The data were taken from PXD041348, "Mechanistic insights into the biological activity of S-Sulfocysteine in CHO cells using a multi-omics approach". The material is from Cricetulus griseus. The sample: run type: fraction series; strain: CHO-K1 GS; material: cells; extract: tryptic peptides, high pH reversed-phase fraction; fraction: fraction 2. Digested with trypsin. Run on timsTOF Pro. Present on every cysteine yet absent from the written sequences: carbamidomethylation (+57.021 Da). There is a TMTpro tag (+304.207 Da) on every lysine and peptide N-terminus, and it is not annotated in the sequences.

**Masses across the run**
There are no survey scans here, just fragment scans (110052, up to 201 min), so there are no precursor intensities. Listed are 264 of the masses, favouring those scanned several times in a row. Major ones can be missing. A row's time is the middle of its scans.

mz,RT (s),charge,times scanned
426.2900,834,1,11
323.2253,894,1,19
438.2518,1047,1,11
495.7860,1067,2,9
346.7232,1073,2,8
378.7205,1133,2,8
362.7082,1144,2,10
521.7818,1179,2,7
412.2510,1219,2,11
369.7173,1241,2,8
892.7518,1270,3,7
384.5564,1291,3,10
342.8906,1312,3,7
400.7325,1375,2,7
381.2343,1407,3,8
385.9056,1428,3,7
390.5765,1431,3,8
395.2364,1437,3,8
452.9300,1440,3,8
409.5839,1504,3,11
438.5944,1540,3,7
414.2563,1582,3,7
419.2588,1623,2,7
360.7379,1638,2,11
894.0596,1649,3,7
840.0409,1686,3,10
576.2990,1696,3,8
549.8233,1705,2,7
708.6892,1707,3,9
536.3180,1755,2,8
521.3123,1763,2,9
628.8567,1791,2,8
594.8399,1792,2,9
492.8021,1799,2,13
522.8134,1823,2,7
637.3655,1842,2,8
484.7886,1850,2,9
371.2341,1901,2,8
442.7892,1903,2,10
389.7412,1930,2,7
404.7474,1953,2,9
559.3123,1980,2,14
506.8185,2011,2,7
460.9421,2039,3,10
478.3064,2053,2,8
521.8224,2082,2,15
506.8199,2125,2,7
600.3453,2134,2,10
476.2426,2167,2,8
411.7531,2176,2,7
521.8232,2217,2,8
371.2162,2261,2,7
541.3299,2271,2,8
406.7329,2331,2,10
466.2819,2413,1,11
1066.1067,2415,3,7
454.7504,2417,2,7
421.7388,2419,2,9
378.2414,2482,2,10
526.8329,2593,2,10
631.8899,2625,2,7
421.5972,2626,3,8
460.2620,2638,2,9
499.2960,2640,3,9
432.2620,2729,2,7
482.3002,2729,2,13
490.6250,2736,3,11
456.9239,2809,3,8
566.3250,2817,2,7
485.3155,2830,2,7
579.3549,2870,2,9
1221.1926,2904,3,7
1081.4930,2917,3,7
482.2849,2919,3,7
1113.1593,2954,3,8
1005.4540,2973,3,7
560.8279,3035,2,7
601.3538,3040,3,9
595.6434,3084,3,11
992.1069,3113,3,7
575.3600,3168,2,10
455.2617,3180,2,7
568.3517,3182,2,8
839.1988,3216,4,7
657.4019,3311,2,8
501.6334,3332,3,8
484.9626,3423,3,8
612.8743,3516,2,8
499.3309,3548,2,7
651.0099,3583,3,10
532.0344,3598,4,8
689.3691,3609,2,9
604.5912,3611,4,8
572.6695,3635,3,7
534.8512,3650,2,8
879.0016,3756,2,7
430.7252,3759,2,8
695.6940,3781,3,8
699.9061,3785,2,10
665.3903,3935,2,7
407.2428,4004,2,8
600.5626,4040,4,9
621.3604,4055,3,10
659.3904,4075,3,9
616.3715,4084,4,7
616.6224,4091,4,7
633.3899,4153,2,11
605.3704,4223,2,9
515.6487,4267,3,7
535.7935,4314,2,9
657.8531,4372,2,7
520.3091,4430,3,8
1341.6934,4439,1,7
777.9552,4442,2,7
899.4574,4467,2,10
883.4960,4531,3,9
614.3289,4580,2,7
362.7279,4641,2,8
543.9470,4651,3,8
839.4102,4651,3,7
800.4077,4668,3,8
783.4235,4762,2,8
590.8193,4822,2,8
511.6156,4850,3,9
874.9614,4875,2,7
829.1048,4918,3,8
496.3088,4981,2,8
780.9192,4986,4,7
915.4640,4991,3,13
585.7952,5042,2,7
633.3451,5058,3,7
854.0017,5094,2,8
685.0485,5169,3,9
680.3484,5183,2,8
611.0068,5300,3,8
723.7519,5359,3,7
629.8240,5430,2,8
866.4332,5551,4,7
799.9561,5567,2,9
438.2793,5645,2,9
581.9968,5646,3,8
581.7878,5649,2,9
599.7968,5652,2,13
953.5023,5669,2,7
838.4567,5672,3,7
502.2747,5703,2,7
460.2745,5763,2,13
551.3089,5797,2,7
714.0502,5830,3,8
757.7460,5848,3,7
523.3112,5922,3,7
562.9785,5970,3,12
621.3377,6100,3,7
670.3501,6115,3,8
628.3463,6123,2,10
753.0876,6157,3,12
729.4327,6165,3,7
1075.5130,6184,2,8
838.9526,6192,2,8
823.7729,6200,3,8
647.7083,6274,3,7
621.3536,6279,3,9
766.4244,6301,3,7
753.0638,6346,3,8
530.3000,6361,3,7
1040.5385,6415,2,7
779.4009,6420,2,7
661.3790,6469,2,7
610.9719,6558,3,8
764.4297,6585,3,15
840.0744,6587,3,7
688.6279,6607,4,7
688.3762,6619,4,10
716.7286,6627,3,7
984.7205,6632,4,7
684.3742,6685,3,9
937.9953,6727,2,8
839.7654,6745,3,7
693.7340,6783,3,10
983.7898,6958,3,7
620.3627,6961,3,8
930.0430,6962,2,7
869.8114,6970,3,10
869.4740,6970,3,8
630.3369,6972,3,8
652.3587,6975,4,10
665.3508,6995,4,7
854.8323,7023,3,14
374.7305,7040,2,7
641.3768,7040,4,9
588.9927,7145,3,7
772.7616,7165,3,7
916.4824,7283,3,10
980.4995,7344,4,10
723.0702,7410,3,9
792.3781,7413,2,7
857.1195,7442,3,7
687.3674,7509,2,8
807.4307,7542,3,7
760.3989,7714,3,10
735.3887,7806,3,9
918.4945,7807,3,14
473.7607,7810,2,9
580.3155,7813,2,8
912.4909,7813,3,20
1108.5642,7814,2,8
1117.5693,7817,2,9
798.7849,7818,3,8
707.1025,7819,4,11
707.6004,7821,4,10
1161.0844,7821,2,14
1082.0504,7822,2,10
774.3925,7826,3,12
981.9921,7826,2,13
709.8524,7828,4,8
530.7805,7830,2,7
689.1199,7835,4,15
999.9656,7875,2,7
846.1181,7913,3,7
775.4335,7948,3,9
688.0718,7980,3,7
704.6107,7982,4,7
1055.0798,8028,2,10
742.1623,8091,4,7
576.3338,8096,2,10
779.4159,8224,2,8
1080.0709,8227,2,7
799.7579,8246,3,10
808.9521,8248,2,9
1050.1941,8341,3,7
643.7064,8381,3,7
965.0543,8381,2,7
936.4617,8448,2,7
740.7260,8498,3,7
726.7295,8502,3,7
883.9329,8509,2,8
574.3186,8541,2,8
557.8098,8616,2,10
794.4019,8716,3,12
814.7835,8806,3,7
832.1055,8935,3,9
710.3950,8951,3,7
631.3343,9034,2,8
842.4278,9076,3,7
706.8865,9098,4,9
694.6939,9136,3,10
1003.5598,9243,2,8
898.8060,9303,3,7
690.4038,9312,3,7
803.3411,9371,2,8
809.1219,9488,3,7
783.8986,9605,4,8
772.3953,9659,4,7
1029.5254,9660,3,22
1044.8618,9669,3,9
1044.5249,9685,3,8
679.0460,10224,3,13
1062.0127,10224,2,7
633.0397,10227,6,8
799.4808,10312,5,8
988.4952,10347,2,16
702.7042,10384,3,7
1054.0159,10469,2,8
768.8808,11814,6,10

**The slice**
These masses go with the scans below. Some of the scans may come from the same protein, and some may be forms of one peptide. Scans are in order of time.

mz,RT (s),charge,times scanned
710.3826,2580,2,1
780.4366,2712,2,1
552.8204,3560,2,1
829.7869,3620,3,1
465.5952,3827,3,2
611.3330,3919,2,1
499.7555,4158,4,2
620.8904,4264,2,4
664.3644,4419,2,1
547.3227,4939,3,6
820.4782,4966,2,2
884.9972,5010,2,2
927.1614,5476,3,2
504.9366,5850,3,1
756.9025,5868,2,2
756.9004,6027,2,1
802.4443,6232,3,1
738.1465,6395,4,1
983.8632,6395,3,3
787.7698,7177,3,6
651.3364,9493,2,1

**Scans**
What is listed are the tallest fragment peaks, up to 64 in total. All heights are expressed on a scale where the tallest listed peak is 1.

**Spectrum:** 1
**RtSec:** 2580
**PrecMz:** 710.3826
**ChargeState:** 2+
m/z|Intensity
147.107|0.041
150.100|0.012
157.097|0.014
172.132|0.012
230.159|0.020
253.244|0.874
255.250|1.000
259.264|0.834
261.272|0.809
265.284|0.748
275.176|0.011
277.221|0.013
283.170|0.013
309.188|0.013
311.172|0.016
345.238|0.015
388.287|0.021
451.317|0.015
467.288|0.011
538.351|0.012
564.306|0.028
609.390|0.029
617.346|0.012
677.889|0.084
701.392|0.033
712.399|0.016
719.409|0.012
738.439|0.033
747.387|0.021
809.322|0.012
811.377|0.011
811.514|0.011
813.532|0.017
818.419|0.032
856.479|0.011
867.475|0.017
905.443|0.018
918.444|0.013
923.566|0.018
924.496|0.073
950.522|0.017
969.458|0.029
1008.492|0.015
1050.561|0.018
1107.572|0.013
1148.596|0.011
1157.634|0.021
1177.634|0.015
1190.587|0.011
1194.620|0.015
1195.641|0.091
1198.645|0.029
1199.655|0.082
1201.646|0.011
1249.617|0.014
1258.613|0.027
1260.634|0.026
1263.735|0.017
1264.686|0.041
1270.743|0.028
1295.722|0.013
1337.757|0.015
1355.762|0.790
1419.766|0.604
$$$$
Marked peaks: y1 at 451.317, y2 at 538.351, y3 at 609.390, y4 at 738.439, y5 at 867.475, b4 at 811.377, b6 at 969.458, b4-64 at 747.387, b5-64 at 818.419, precursor-18^2 at 701.392, precursor at 1419.766
Possible identities:
* TM(ox)EEASK (highly likely, 90%)

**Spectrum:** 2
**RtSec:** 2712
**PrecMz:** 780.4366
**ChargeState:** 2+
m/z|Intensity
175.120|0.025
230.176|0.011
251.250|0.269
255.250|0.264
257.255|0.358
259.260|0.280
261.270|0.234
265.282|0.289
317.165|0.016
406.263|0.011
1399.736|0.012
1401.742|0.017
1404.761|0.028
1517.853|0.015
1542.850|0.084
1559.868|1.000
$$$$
Marked peaks: y1 at 175.120, b1 at 406.263, precursor at 1559.868
Possible identities:
* TMEEASKR (highly likely, 90%)

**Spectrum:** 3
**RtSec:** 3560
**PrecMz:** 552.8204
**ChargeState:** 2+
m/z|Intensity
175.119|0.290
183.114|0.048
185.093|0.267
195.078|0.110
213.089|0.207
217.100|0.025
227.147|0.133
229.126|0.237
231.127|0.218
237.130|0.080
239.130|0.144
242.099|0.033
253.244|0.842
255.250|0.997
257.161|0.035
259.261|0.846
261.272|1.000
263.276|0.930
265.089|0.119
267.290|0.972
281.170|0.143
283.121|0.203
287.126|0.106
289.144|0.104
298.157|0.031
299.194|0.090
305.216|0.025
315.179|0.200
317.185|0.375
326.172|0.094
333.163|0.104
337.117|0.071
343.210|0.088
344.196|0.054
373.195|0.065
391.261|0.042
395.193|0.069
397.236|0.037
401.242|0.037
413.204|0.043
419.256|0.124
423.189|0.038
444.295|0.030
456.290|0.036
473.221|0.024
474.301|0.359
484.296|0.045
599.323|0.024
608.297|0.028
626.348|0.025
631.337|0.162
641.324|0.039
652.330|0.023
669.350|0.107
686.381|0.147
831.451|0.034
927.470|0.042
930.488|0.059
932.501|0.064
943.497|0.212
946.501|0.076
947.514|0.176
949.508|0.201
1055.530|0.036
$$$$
Marked peaks: y1 at 175.119, y4 at 474.301, y6 at 686.381, b1 at 419.256, b3 at 631.337, b5 at 831.451, y2-17 at 257.161, y3-18 at 343.210, y3-17 at 344.196, y4-18 at 456.290, y6-17 at 669.350, a1 at 391.261, cleaved tag at 305.216
Possible identities:
* NPDLSVR (highly likely, 90%)

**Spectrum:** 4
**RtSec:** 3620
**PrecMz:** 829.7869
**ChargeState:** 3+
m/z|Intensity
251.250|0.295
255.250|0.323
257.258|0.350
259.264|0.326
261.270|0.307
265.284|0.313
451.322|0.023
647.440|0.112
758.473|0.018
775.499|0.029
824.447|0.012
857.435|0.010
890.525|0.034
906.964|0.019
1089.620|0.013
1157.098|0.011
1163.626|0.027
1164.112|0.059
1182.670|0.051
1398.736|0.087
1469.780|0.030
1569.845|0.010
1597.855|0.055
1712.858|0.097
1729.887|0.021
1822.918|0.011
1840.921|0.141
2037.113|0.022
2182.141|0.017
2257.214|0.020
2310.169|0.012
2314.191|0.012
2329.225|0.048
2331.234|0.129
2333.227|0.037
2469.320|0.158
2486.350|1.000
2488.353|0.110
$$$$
Marked peaks: y1 at 451.322, y3 at 647.440, y4 at 775.499, y5 at 890.525, y7 at 1089.620, b5 at 1182.670, b7 at 1398.736, b8 at 1469.780, b10 at 1712.858, b11 at 1840.921, y4-17 at 758.473, b11-18 at 1822.918
Possible identities:
* EKSNDTDAQDQPVK (almost certain, 99%)

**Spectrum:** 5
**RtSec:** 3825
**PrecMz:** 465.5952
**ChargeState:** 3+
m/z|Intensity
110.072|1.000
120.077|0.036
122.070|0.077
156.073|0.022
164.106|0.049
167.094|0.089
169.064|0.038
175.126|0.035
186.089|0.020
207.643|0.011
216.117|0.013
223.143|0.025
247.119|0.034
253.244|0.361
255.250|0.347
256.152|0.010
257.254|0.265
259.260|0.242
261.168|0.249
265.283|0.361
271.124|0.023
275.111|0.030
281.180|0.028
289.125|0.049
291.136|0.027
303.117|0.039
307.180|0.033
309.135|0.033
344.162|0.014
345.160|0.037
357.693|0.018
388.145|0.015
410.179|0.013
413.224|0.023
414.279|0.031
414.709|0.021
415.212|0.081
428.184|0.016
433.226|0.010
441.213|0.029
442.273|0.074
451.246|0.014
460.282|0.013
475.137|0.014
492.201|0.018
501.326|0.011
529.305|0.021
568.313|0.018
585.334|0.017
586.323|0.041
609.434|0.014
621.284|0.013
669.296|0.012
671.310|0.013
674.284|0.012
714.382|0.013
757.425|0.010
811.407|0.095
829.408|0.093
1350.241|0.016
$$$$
Marked peaks: b1 at 442.273, b2 at 529.305, b3 at 586.323, b4 at 714.382, b4^2 at 357.693, b5 at 829.408, b5^2 at 415.212, b2-18^2 at 256.152, b3-18 at 568.313, b5-18 at 811.407, a1 at 414.279, int. SGQD at 388.145, imm(H) at 110.072
Possible identities:
* HSGQDVHVVL (about even, 40%)
* something else (about even, 60%)

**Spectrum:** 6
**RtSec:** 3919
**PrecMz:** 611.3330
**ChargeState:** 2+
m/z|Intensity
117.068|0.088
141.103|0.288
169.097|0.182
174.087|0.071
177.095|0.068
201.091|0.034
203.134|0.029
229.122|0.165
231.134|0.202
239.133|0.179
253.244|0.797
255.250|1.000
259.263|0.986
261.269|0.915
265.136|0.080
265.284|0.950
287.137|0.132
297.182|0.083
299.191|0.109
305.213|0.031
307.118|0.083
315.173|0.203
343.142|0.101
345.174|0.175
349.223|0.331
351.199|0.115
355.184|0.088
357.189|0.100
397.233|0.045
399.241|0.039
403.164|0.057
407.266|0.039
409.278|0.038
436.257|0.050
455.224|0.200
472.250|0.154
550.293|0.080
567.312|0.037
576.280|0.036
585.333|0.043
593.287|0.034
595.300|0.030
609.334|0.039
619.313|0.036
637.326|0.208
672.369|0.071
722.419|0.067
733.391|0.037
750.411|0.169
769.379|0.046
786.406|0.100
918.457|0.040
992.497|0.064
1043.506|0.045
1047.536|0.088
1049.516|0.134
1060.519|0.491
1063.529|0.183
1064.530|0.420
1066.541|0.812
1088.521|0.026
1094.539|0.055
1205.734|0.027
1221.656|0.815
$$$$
Marked peaks: y4 at 472.250, y5 at 585.333, y6 at 672.369, y7 at 786.406, b1 at 436.257, b2 at 550.293, b3 at 637.326, b4 at 750.411, b7 at 1047.536, y2-17 at 287.137, y3-18 at 357.189, y4-17 at 455.224, y7-17 at 769.379, b3-18 at 619.313, b4-17 at 733.391, a3 at 609.334, a4 at 722.419, precursor at 1221.656, cleaved tag at 305.213
Possible identities:
* MNSLPAER (highly likely, 90%)

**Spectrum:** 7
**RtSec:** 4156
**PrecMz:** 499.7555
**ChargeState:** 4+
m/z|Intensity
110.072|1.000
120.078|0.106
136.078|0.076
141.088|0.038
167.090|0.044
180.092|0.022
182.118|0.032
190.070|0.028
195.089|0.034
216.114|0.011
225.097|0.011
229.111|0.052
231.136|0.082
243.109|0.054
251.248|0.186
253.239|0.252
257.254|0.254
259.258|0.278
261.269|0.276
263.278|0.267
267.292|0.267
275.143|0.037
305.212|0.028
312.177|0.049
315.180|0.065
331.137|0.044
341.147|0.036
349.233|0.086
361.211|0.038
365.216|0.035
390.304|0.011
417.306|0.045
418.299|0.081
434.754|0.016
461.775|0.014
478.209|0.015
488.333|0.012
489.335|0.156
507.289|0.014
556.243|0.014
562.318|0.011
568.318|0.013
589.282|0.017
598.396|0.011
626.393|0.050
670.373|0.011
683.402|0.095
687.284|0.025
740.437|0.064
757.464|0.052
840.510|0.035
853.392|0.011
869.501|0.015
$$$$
Marked peaks: y2 at 312.177, y4 at 556.243, y5 at 687.284, b1 at 418.299, b2 at 489.335, b3 at 626.393, b5 at 740.437, b6^2 at 434.754, a1 at 390.304, a3 at 598.396, int. GGQ at 243.109, imm(H) at 110.072, cleaved tag at 305.212
Possible identities:
* LAHGGQVNLDMEDHR (almost certain, 99%)

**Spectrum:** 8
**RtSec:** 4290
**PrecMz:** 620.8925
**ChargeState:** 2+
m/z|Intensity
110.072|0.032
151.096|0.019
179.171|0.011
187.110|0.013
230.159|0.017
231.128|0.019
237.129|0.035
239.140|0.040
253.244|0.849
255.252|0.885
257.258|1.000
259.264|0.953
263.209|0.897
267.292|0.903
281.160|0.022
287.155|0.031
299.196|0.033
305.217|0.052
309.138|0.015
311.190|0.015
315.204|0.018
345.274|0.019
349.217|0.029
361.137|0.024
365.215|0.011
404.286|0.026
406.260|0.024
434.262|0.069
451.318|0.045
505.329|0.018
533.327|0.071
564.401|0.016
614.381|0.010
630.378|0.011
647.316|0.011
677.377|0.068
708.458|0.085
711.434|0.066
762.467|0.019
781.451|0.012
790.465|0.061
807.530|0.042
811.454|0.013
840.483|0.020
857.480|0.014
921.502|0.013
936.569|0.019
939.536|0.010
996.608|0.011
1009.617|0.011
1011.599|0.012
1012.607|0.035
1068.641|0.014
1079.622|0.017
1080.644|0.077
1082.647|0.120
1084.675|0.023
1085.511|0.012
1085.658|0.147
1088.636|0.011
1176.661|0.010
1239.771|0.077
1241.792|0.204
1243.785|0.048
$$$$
Marked peaks: no assignments
Possible identities: no peptide assigned

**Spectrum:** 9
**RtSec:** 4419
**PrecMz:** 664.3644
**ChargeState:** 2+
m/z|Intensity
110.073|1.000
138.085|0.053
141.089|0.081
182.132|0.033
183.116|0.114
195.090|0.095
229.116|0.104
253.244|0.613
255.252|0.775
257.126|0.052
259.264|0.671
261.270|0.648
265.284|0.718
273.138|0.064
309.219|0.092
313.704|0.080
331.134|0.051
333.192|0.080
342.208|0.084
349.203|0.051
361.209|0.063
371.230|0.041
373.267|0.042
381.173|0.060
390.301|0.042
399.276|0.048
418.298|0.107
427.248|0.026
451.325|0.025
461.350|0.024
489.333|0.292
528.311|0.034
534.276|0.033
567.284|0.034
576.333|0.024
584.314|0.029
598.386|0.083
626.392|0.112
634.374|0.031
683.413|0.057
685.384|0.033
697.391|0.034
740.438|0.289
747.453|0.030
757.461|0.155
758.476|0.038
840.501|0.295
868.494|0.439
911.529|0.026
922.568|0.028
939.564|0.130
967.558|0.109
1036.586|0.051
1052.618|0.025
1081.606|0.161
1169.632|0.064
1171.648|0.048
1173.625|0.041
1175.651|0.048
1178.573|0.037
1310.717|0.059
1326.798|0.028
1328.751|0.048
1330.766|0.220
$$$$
Against scan 7, the neutral mass is about 668.28 Da lighter. The peaks in common include scan 7's b1, b2, b3 and b5.
Marked peaks: b1 at 418.298, b2 at 489.333, b3 at 626.392, b4 at 683.413, b5 at 740.438, b6 at 868.494, b7 at 967.558, b8 at 1081.606, y2-18 at 229.116, a1 at 390.301, a6 at 840.501, a7 at 939.564, imm(H) at 110.073
Possible identities:
* LAHGGQVNLD (almost certain, 99%)

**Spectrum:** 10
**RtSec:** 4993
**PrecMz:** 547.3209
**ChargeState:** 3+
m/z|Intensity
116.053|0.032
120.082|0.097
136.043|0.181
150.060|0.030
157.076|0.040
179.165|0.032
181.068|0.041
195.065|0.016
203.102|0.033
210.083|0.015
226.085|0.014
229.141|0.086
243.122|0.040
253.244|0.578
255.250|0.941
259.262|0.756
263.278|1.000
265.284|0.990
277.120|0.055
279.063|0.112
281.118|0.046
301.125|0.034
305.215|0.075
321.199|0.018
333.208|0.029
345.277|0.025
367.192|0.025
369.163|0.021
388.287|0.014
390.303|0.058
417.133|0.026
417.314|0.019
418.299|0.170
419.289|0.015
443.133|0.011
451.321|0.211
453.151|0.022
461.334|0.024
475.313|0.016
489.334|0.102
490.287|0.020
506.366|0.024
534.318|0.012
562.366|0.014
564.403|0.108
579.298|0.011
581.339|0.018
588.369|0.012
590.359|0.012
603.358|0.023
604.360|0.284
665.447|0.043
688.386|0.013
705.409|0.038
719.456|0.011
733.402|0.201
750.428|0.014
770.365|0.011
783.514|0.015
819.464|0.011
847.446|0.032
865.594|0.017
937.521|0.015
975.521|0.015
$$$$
Marked peaks: y1 at 451.321, y2 at 564.403, y3 at 665.447, b1 at 418.299, b2 at 489.334, b3 at 604.360, b4 at 733.402, b5 at 847.446, a1 at 390.303, a2 at 461.334, a4 at 705.409, cleaved tag at 305.215
Possible identities:
* LADENQTLK (almost certain, 99%)

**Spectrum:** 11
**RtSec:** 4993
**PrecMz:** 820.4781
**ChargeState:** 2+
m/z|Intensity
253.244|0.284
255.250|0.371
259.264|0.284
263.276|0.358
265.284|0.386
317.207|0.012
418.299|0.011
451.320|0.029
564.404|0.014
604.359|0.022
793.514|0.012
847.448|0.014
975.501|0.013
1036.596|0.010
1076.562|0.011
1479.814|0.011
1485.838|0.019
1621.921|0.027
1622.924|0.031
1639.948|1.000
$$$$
Same neutral mass as scan 10, in a different charge state and at about the same time. The peaks in common include scan 10's b1, b3, b5, y1 and y2.
Marked peaks: y1 at 451.320, y2 at 564.404, y4 at 793.514, y6 at 1036.596, b1 at 418.299, b3 at 604.359, b5 at 847.448, b6 at 975.501, b7 at 1076.562, precursor at 1639.948
Possible identities:
* LADENQTLK (highly likely, 90%)

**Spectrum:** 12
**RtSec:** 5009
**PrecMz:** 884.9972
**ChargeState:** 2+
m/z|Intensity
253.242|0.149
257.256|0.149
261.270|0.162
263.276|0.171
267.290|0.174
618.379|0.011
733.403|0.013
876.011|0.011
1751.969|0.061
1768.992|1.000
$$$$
Marked peaks: b3 at 618.379, b4 at 733.403, precursor-18^2 at 876.011, precursor at 1768.992
Possible identities:
* ELADENQTLK (about even, 60%)
* something else (about even, 40%)

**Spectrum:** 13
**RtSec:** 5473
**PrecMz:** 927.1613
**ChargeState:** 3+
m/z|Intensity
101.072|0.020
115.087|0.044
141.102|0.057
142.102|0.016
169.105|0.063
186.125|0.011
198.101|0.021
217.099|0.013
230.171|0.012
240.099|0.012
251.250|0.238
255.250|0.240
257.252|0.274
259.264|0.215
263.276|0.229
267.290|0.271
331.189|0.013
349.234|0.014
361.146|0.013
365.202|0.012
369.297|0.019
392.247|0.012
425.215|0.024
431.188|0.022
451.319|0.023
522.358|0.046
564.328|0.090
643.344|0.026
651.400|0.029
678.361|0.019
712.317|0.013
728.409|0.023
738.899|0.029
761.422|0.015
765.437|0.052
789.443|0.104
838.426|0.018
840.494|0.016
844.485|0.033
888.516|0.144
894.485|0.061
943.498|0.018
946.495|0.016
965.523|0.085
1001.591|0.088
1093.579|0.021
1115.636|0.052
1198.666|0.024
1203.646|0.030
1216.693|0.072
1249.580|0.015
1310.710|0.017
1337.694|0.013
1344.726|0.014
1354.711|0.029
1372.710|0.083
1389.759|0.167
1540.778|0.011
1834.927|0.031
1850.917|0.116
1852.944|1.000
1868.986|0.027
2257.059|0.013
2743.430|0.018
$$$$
Marked peaks: y1 at 451.319, y2 at 522.358, y3 at 651.400, y4 at 765.437, y5 at 894.485, y6 at 965.523, y7 at 1093.579, y15^2 at 946.495, b1 at 392.247, b3 at 564.328, b5 at 789.443, b6 at 888.516, b7 at 1001.591, b8 at 1115.636, b9 at 1216.693, y8-18 at 1203.646, y10-17 at 1372.710, b9-18 at 1198.666, b16-17 at 1868.986, int. PAQQ at 425.215, imm(Q) at 101.072
Possible identities:
* STAPQVLNTSSPAQQAENEAK (almost certain, 99%)

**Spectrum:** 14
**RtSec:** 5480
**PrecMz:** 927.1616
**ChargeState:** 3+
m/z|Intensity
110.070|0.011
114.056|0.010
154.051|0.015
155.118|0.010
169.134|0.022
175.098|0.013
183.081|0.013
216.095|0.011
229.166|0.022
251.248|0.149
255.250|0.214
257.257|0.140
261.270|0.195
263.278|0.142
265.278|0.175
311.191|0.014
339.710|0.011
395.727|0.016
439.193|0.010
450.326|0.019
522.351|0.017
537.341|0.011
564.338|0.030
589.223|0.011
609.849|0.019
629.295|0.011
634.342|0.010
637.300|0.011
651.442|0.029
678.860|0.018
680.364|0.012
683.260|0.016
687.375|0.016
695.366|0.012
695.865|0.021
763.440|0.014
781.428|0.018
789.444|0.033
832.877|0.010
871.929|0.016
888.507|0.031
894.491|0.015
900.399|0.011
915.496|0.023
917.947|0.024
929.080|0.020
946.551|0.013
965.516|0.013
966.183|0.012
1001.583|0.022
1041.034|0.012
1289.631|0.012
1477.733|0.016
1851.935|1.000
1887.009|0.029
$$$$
Same precursor as scan 13 and at about the same time. The peaks in common include scan 13's b3, b5, b6, b7, y2, y5 and y6.
Marked peaks: y2 at 522.351, y5 at 894.491, y6 at 965.516, y10^2 at 695.366, b3 at 564.338, b5 at 789.444, b6 at 888.507, b7 at 1001.583
Possible identities:
* STAPQVLNTSSPAQQAENEAK (highly likely, 90%)

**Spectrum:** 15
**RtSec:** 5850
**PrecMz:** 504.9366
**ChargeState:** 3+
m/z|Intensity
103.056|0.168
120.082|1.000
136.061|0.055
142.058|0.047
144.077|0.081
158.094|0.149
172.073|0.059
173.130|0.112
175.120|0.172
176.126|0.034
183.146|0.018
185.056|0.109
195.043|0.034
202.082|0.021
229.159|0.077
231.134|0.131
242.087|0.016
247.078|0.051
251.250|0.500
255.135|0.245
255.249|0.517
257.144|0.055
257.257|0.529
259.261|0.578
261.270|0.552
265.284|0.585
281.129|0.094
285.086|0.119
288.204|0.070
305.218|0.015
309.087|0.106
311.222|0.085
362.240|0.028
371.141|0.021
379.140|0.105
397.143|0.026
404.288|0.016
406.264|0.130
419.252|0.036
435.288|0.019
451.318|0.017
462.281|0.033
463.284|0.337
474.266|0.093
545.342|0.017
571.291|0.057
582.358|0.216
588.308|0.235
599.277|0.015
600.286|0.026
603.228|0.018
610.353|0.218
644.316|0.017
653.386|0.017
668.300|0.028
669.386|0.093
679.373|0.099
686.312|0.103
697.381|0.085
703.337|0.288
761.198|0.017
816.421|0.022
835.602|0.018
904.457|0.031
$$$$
Marked peaks: y1 at 175.120, y2 at 288.204, y4 at 474.266, y5 at 588.308, y6 at 703.337, y7 at 816.421, b1 at 406.264, b2 at 463.284, b3 at 610.353, b4 at 697.381, y1-17 at 158.094, y5-17 at 571.291, y6-17 at 686.312, b4-18 at 679.373, a2 at 435.288, a3 at 582.358, a4 at 669.386, imm(F) at 120.082
Possible identities:
* TGFSLDNGELR (almost certain, 99%)

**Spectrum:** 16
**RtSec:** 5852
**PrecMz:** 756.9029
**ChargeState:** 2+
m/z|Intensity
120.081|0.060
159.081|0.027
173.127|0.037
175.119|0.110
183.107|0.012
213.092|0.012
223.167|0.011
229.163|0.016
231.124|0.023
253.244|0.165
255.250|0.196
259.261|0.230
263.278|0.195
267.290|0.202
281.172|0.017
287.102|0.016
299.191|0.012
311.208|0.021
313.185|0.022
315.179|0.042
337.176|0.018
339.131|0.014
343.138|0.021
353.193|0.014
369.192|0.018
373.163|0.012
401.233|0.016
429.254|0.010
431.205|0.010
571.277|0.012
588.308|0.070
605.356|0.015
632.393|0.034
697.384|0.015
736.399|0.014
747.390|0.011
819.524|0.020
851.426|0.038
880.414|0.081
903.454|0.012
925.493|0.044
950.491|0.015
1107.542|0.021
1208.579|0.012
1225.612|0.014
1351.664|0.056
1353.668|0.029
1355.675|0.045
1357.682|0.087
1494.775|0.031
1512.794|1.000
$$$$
Same neutral mass as scan 15, in a different charge state and at about the same time. Shared peaks include scan 15's b4, y1 and y5.
Marked peaks: y1 at 175.119, y5 at 588.308, y8 at 903.454, y10 at 1107.542, b4 at 697.384, b6 at 925.493, b9 at 1225.612, b9-17 at 1208.579, precursor at 1512.794, imm(F) at 120.081
Possible identities:
* TGFSLDNGELR (highly likely, 90%)
Probably co-isolated: SNVMDVQGSTEPSAIK, charge 3, m/z 757.74; its peaks: b3 at 605.356, b4 at 736.399, y5 at 819.524, b5 at 851.426, b6 at 950.491

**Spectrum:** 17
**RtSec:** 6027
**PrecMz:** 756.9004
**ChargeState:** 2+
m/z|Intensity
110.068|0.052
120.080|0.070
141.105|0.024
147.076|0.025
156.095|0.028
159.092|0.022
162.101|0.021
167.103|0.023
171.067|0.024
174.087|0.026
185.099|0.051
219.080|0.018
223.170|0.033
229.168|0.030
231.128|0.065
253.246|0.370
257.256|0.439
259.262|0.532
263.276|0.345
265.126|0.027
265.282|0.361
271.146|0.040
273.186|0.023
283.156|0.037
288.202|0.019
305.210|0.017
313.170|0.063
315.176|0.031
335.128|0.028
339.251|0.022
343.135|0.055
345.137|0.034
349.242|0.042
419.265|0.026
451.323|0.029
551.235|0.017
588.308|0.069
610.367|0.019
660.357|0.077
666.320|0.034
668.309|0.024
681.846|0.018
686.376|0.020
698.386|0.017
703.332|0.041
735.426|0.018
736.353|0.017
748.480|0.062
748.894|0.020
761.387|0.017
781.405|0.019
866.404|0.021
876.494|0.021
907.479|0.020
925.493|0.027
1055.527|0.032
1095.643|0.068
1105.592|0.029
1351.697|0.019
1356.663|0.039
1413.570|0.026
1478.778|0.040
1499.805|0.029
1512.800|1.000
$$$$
Same neutral mass as scan 15, in a different charge state, but 3 min later. The peaks in common include scan 15's y2, y5 and y6.
Marked peaks: y2 at 288.202, y5 at 588.308, y6 at 703.332, b6 at 925.493, b6-18 at 907.479, precursor at 1512.800, imm(F) at 120.080
Possible identities:
* TGFSLDNGELR (highly likely, 90%)

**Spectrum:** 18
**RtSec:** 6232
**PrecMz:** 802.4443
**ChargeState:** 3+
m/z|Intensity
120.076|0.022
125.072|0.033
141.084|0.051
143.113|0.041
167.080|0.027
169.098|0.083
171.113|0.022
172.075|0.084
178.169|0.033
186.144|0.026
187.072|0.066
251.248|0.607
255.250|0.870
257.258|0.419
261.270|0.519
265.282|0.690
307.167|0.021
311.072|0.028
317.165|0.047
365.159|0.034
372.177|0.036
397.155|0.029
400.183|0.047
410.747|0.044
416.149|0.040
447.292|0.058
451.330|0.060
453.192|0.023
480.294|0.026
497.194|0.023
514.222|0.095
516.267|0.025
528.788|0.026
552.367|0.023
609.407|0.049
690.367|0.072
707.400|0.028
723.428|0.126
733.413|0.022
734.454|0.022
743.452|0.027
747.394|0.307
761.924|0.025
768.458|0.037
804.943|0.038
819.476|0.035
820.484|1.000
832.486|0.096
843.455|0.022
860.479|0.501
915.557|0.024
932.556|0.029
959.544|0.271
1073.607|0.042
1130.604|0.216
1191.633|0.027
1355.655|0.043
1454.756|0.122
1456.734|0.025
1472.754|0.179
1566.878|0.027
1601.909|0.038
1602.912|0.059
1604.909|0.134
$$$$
Marked peaks: y2 at 552.367, y4 at 723.428, y5 at 820.484, y5^2 at 410.747, b2 at 447.292, b4 at 690.367, b5 at 747.394, b6 at 860.479, b7 at 959.544, b8 at 1073.607, b9 at 1130.604, b12 at 1472.754, y6-18 at 915.557, b6-17 at 843.455, b12-18 at 1454.756, a6 at 832.486, int. VNGE at 400.183
Possible identities:
* AAENGLVNGENVIPNGTK (almost certain, 99%)

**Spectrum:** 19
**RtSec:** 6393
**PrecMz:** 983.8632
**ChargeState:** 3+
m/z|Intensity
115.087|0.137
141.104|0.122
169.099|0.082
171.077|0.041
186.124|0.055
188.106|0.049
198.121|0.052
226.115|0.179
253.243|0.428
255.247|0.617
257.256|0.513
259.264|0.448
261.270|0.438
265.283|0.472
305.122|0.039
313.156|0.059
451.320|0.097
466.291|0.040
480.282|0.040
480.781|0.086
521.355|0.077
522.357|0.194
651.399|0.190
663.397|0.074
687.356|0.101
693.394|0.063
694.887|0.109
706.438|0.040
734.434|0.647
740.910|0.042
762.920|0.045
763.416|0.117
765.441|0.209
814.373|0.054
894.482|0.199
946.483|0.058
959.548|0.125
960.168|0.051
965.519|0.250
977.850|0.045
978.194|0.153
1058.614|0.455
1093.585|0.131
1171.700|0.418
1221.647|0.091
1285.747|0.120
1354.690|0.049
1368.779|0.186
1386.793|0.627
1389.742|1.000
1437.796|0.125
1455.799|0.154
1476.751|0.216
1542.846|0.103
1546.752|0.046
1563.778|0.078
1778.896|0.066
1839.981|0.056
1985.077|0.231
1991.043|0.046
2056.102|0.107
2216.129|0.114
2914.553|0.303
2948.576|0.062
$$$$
Compared with scan 14, the neutral mass is about 170.10 Da heavier. Shared peaks include scan 14's y2, y5 and y6. Shifted by that mass: that scan's b3 to 734.434 (b5 here), b5 to 959.548 (b7 here), b6 to 1058.614 (b8 here), b7 to 1171.700 (b9 here).
Marked peaks: y1 at 451.320, y2 at 522.357, y3 at 651.399, y4 at 765.441, y5 at 894.482, y6 at 965.519, y7 at 1093.585, y8 at 1221.647, y10 at 1389.742, y11 at 1476.751, y12 at 1563.778, y14 at 1778.896, y15^2 at 946.483, y16 at 1991.043, y18 at 2216.129, b4 at 663.397, b5 at 734.434, b7 at 959.548, b8 at 1058.614, b9 at 1171.700, b10 at 1285.747, b11 at 1386.793, b17 at 1985.077, b18 at 2056.102, y12-17 at 1546.752, b11-18 at 1368.779, b12-18 at 1455.799, b13-18 at 1542.846, b16-17 at 1839.981, a5 at 706.438, precursor-18^3 at 977.850, precursor-17^3 at 978.194, int. AP-28 at 141.104, int. AP at 169.099
Possible identities:
* LGSTAPQVLNTSSPAQQAENEAK (almost certain, 99%)

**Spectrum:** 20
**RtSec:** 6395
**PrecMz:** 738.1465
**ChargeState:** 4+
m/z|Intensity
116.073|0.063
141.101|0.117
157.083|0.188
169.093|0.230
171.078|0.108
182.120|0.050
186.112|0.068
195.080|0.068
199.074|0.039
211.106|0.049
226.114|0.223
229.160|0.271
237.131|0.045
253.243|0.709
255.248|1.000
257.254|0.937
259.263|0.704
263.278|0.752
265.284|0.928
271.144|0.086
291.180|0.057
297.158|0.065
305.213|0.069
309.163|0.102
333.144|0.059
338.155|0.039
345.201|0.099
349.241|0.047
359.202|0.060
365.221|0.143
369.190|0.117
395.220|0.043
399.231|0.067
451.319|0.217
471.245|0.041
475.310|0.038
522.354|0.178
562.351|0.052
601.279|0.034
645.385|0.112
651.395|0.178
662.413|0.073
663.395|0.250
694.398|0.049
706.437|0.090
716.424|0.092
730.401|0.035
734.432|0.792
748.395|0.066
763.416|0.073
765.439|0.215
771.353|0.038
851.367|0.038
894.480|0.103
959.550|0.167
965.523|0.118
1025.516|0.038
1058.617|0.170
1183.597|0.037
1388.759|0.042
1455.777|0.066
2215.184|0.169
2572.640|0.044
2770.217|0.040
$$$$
The same neutral mass as scan 19, at another charge and at about the same time. Recurring here: that scan's b7, b8, y1, y2, y3, y4, y5 and y6.
Marked peaks: y1 at 451.319, y2 at 522.354, y3 at 651.395, y4 at 765.439, y5 at 894.480, y6 at 965.523, b3 at 562.351, b4 at 663.395, b5 at 734.432, b7 at 959.550, b8 at 1058.617, b4-18 at 645.385, b5-18 at 716.424, a5 at 706.437, cleaved tag at 305.213
Possible identities:
* LGSTAPQVLNTSSPAQQAENEAK (almost certain, 99%)

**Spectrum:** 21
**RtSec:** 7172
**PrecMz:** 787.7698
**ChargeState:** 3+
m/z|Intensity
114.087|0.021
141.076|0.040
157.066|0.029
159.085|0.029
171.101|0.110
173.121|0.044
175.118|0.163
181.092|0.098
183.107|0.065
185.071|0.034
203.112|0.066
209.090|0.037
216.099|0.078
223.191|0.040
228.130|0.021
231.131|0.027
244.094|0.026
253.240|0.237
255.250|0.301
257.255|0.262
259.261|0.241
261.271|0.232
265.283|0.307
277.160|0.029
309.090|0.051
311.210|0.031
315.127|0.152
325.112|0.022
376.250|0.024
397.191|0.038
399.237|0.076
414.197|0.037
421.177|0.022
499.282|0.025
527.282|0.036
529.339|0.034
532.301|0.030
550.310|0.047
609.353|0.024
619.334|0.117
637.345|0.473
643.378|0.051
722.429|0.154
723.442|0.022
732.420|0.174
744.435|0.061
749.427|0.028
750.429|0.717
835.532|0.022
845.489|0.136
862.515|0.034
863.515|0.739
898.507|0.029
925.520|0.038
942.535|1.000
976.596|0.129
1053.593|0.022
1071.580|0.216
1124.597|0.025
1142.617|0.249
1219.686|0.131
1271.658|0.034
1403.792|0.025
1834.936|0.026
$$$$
Marked peaks: y1 at 175.118, y4 at 529.339, y5 at 643.378, y6 at 744.435, y7 at 845.489, y8 at 942.535, y9 at 1071.580, y10 at 1142.617, y11 at 1271.658, b1 at 376.250, b3 at 550.310, b4 at 637.345, b5 at 750.429, b6 at 863.515, b7 at 976.596, b9 at 1219.686, y3-17 at 399.237, y8-17 at 925.520, y9-18^2 at 527.282, y10-18 at 1124.597, b3-18 at 532.301, b4-18 at 619.334, b5-18 at 732.420, a4 at 609.353, int. TN at 216.099, int. NE at 244.094, int. NEA at 315.127, int. PTTN at 414.197
Possible identities:
* ASSSILINEAEPTTNIQIR (almost certain, 99%)

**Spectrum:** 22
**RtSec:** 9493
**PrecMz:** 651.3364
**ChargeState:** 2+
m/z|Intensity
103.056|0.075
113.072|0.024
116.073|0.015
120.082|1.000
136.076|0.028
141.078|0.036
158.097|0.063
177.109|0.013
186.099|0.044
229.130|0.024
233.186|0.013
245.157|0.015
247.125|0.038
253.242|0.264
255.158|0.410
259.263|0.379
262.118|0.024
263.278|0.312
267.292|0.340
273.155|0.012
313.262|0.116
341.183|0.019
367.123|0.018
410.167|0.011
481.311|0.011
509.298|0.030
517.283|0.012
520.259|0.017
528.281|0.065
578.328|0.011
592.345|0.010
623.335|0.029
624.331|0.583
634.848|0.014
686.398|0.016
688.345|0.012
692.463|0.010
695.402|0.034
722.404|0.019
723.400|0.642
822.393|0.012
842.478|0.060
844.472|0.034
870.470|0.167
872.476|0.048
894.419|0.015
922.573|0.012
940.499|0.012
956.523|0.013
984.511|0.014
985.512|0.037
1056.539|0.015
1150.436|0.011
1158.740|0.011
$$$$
Marked peaks: y2 at 247.125, b2 at 509.298, b3 at 624.331, b4 at 723.400, b5 at 870.470, b6 at 984.511, a2 at 481.311, a4 at 695.402, a5 at 842.478, int. FN at 262.118, imm(F) at 120.082
Possible identities:
* GFDVFNALD (almost certain, 98%)

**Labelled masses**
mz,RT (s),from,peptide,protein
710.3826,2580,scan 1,TM(ox)EEASK,Nmt1
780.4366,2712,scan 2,TMEEASKR,Nmt1
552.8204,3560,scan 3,NPDLSVR,Setd3
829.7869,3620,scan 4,EKSNDTDAQDQPVK,Nmt1
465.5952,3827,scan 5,HSGQDVHVVL (only a guess),"Nsfl1c, if the peptide is right"
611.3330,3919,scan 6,MNSLPAER,Nmt1
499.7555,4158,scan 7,LAHGGQVNLDMEDHR,Nsfl1c
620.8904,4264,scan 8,no label,-
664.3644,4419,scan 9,LAHGGQVNLD,Nsfl1c
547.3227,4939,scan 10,LADENQTLK,Nsfl1c
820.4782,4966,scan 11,LADENQTLK,Nsfl1c
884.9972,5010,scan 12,ELADENQTLK (uncertain),"Nsfl1c, if the peptide is right"
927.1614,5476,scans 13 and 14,STAPQVLNTSSPAQQAENEAK,Nsfl1c
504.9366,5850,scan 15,TGFSLDNGELR,Nsfl1c
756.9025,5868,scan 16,TGFSLDNGELR,Nsfl1c
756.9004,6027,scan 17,TGFSLDNGELR,Nsfl1c
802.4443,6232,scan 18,AAENGLVNGENVIPNGTK,Setd3
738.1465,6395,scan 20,LGSTAPQVLNTSSPAQQAENEAK,Nsfl1c
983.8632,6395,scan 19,LGSTAPQVLNTSSPAQQAENEAK,Nsfl1c
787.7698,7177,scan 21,ASSSILINEAEPTTNIQIR,Nsfl1c
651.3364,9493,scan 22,GFDVFNALD,Nmt1

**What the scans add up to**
- Scans 1, 2, 4, 6 and 22: 5 peptides of Glycylpeptide N-tetradecanoyltransferase (Nmt1, A0A8C2MNF6). These scans cover residues 66-87, 107-114 and 445-453 of its 495 residues.
- Scans 3 and 18: 2 peptides of protein-histidine N-methyltransferase (Setd3, G3HIW3). These scans cover residues 454-460 and 547-564 of its 577 residues.
- Scans 7, 9, 10, 11, 13, 14, 15, 16, 17, 19, 20 and 21: 7 peptides of NSFL1 cofactor p47 (Nsfl1c, G3H6Y6). These scans cover residues 191-201, 227-241, 262-303 and 350-358 of its 372 residues. Scans 5 and 12 may belong here too.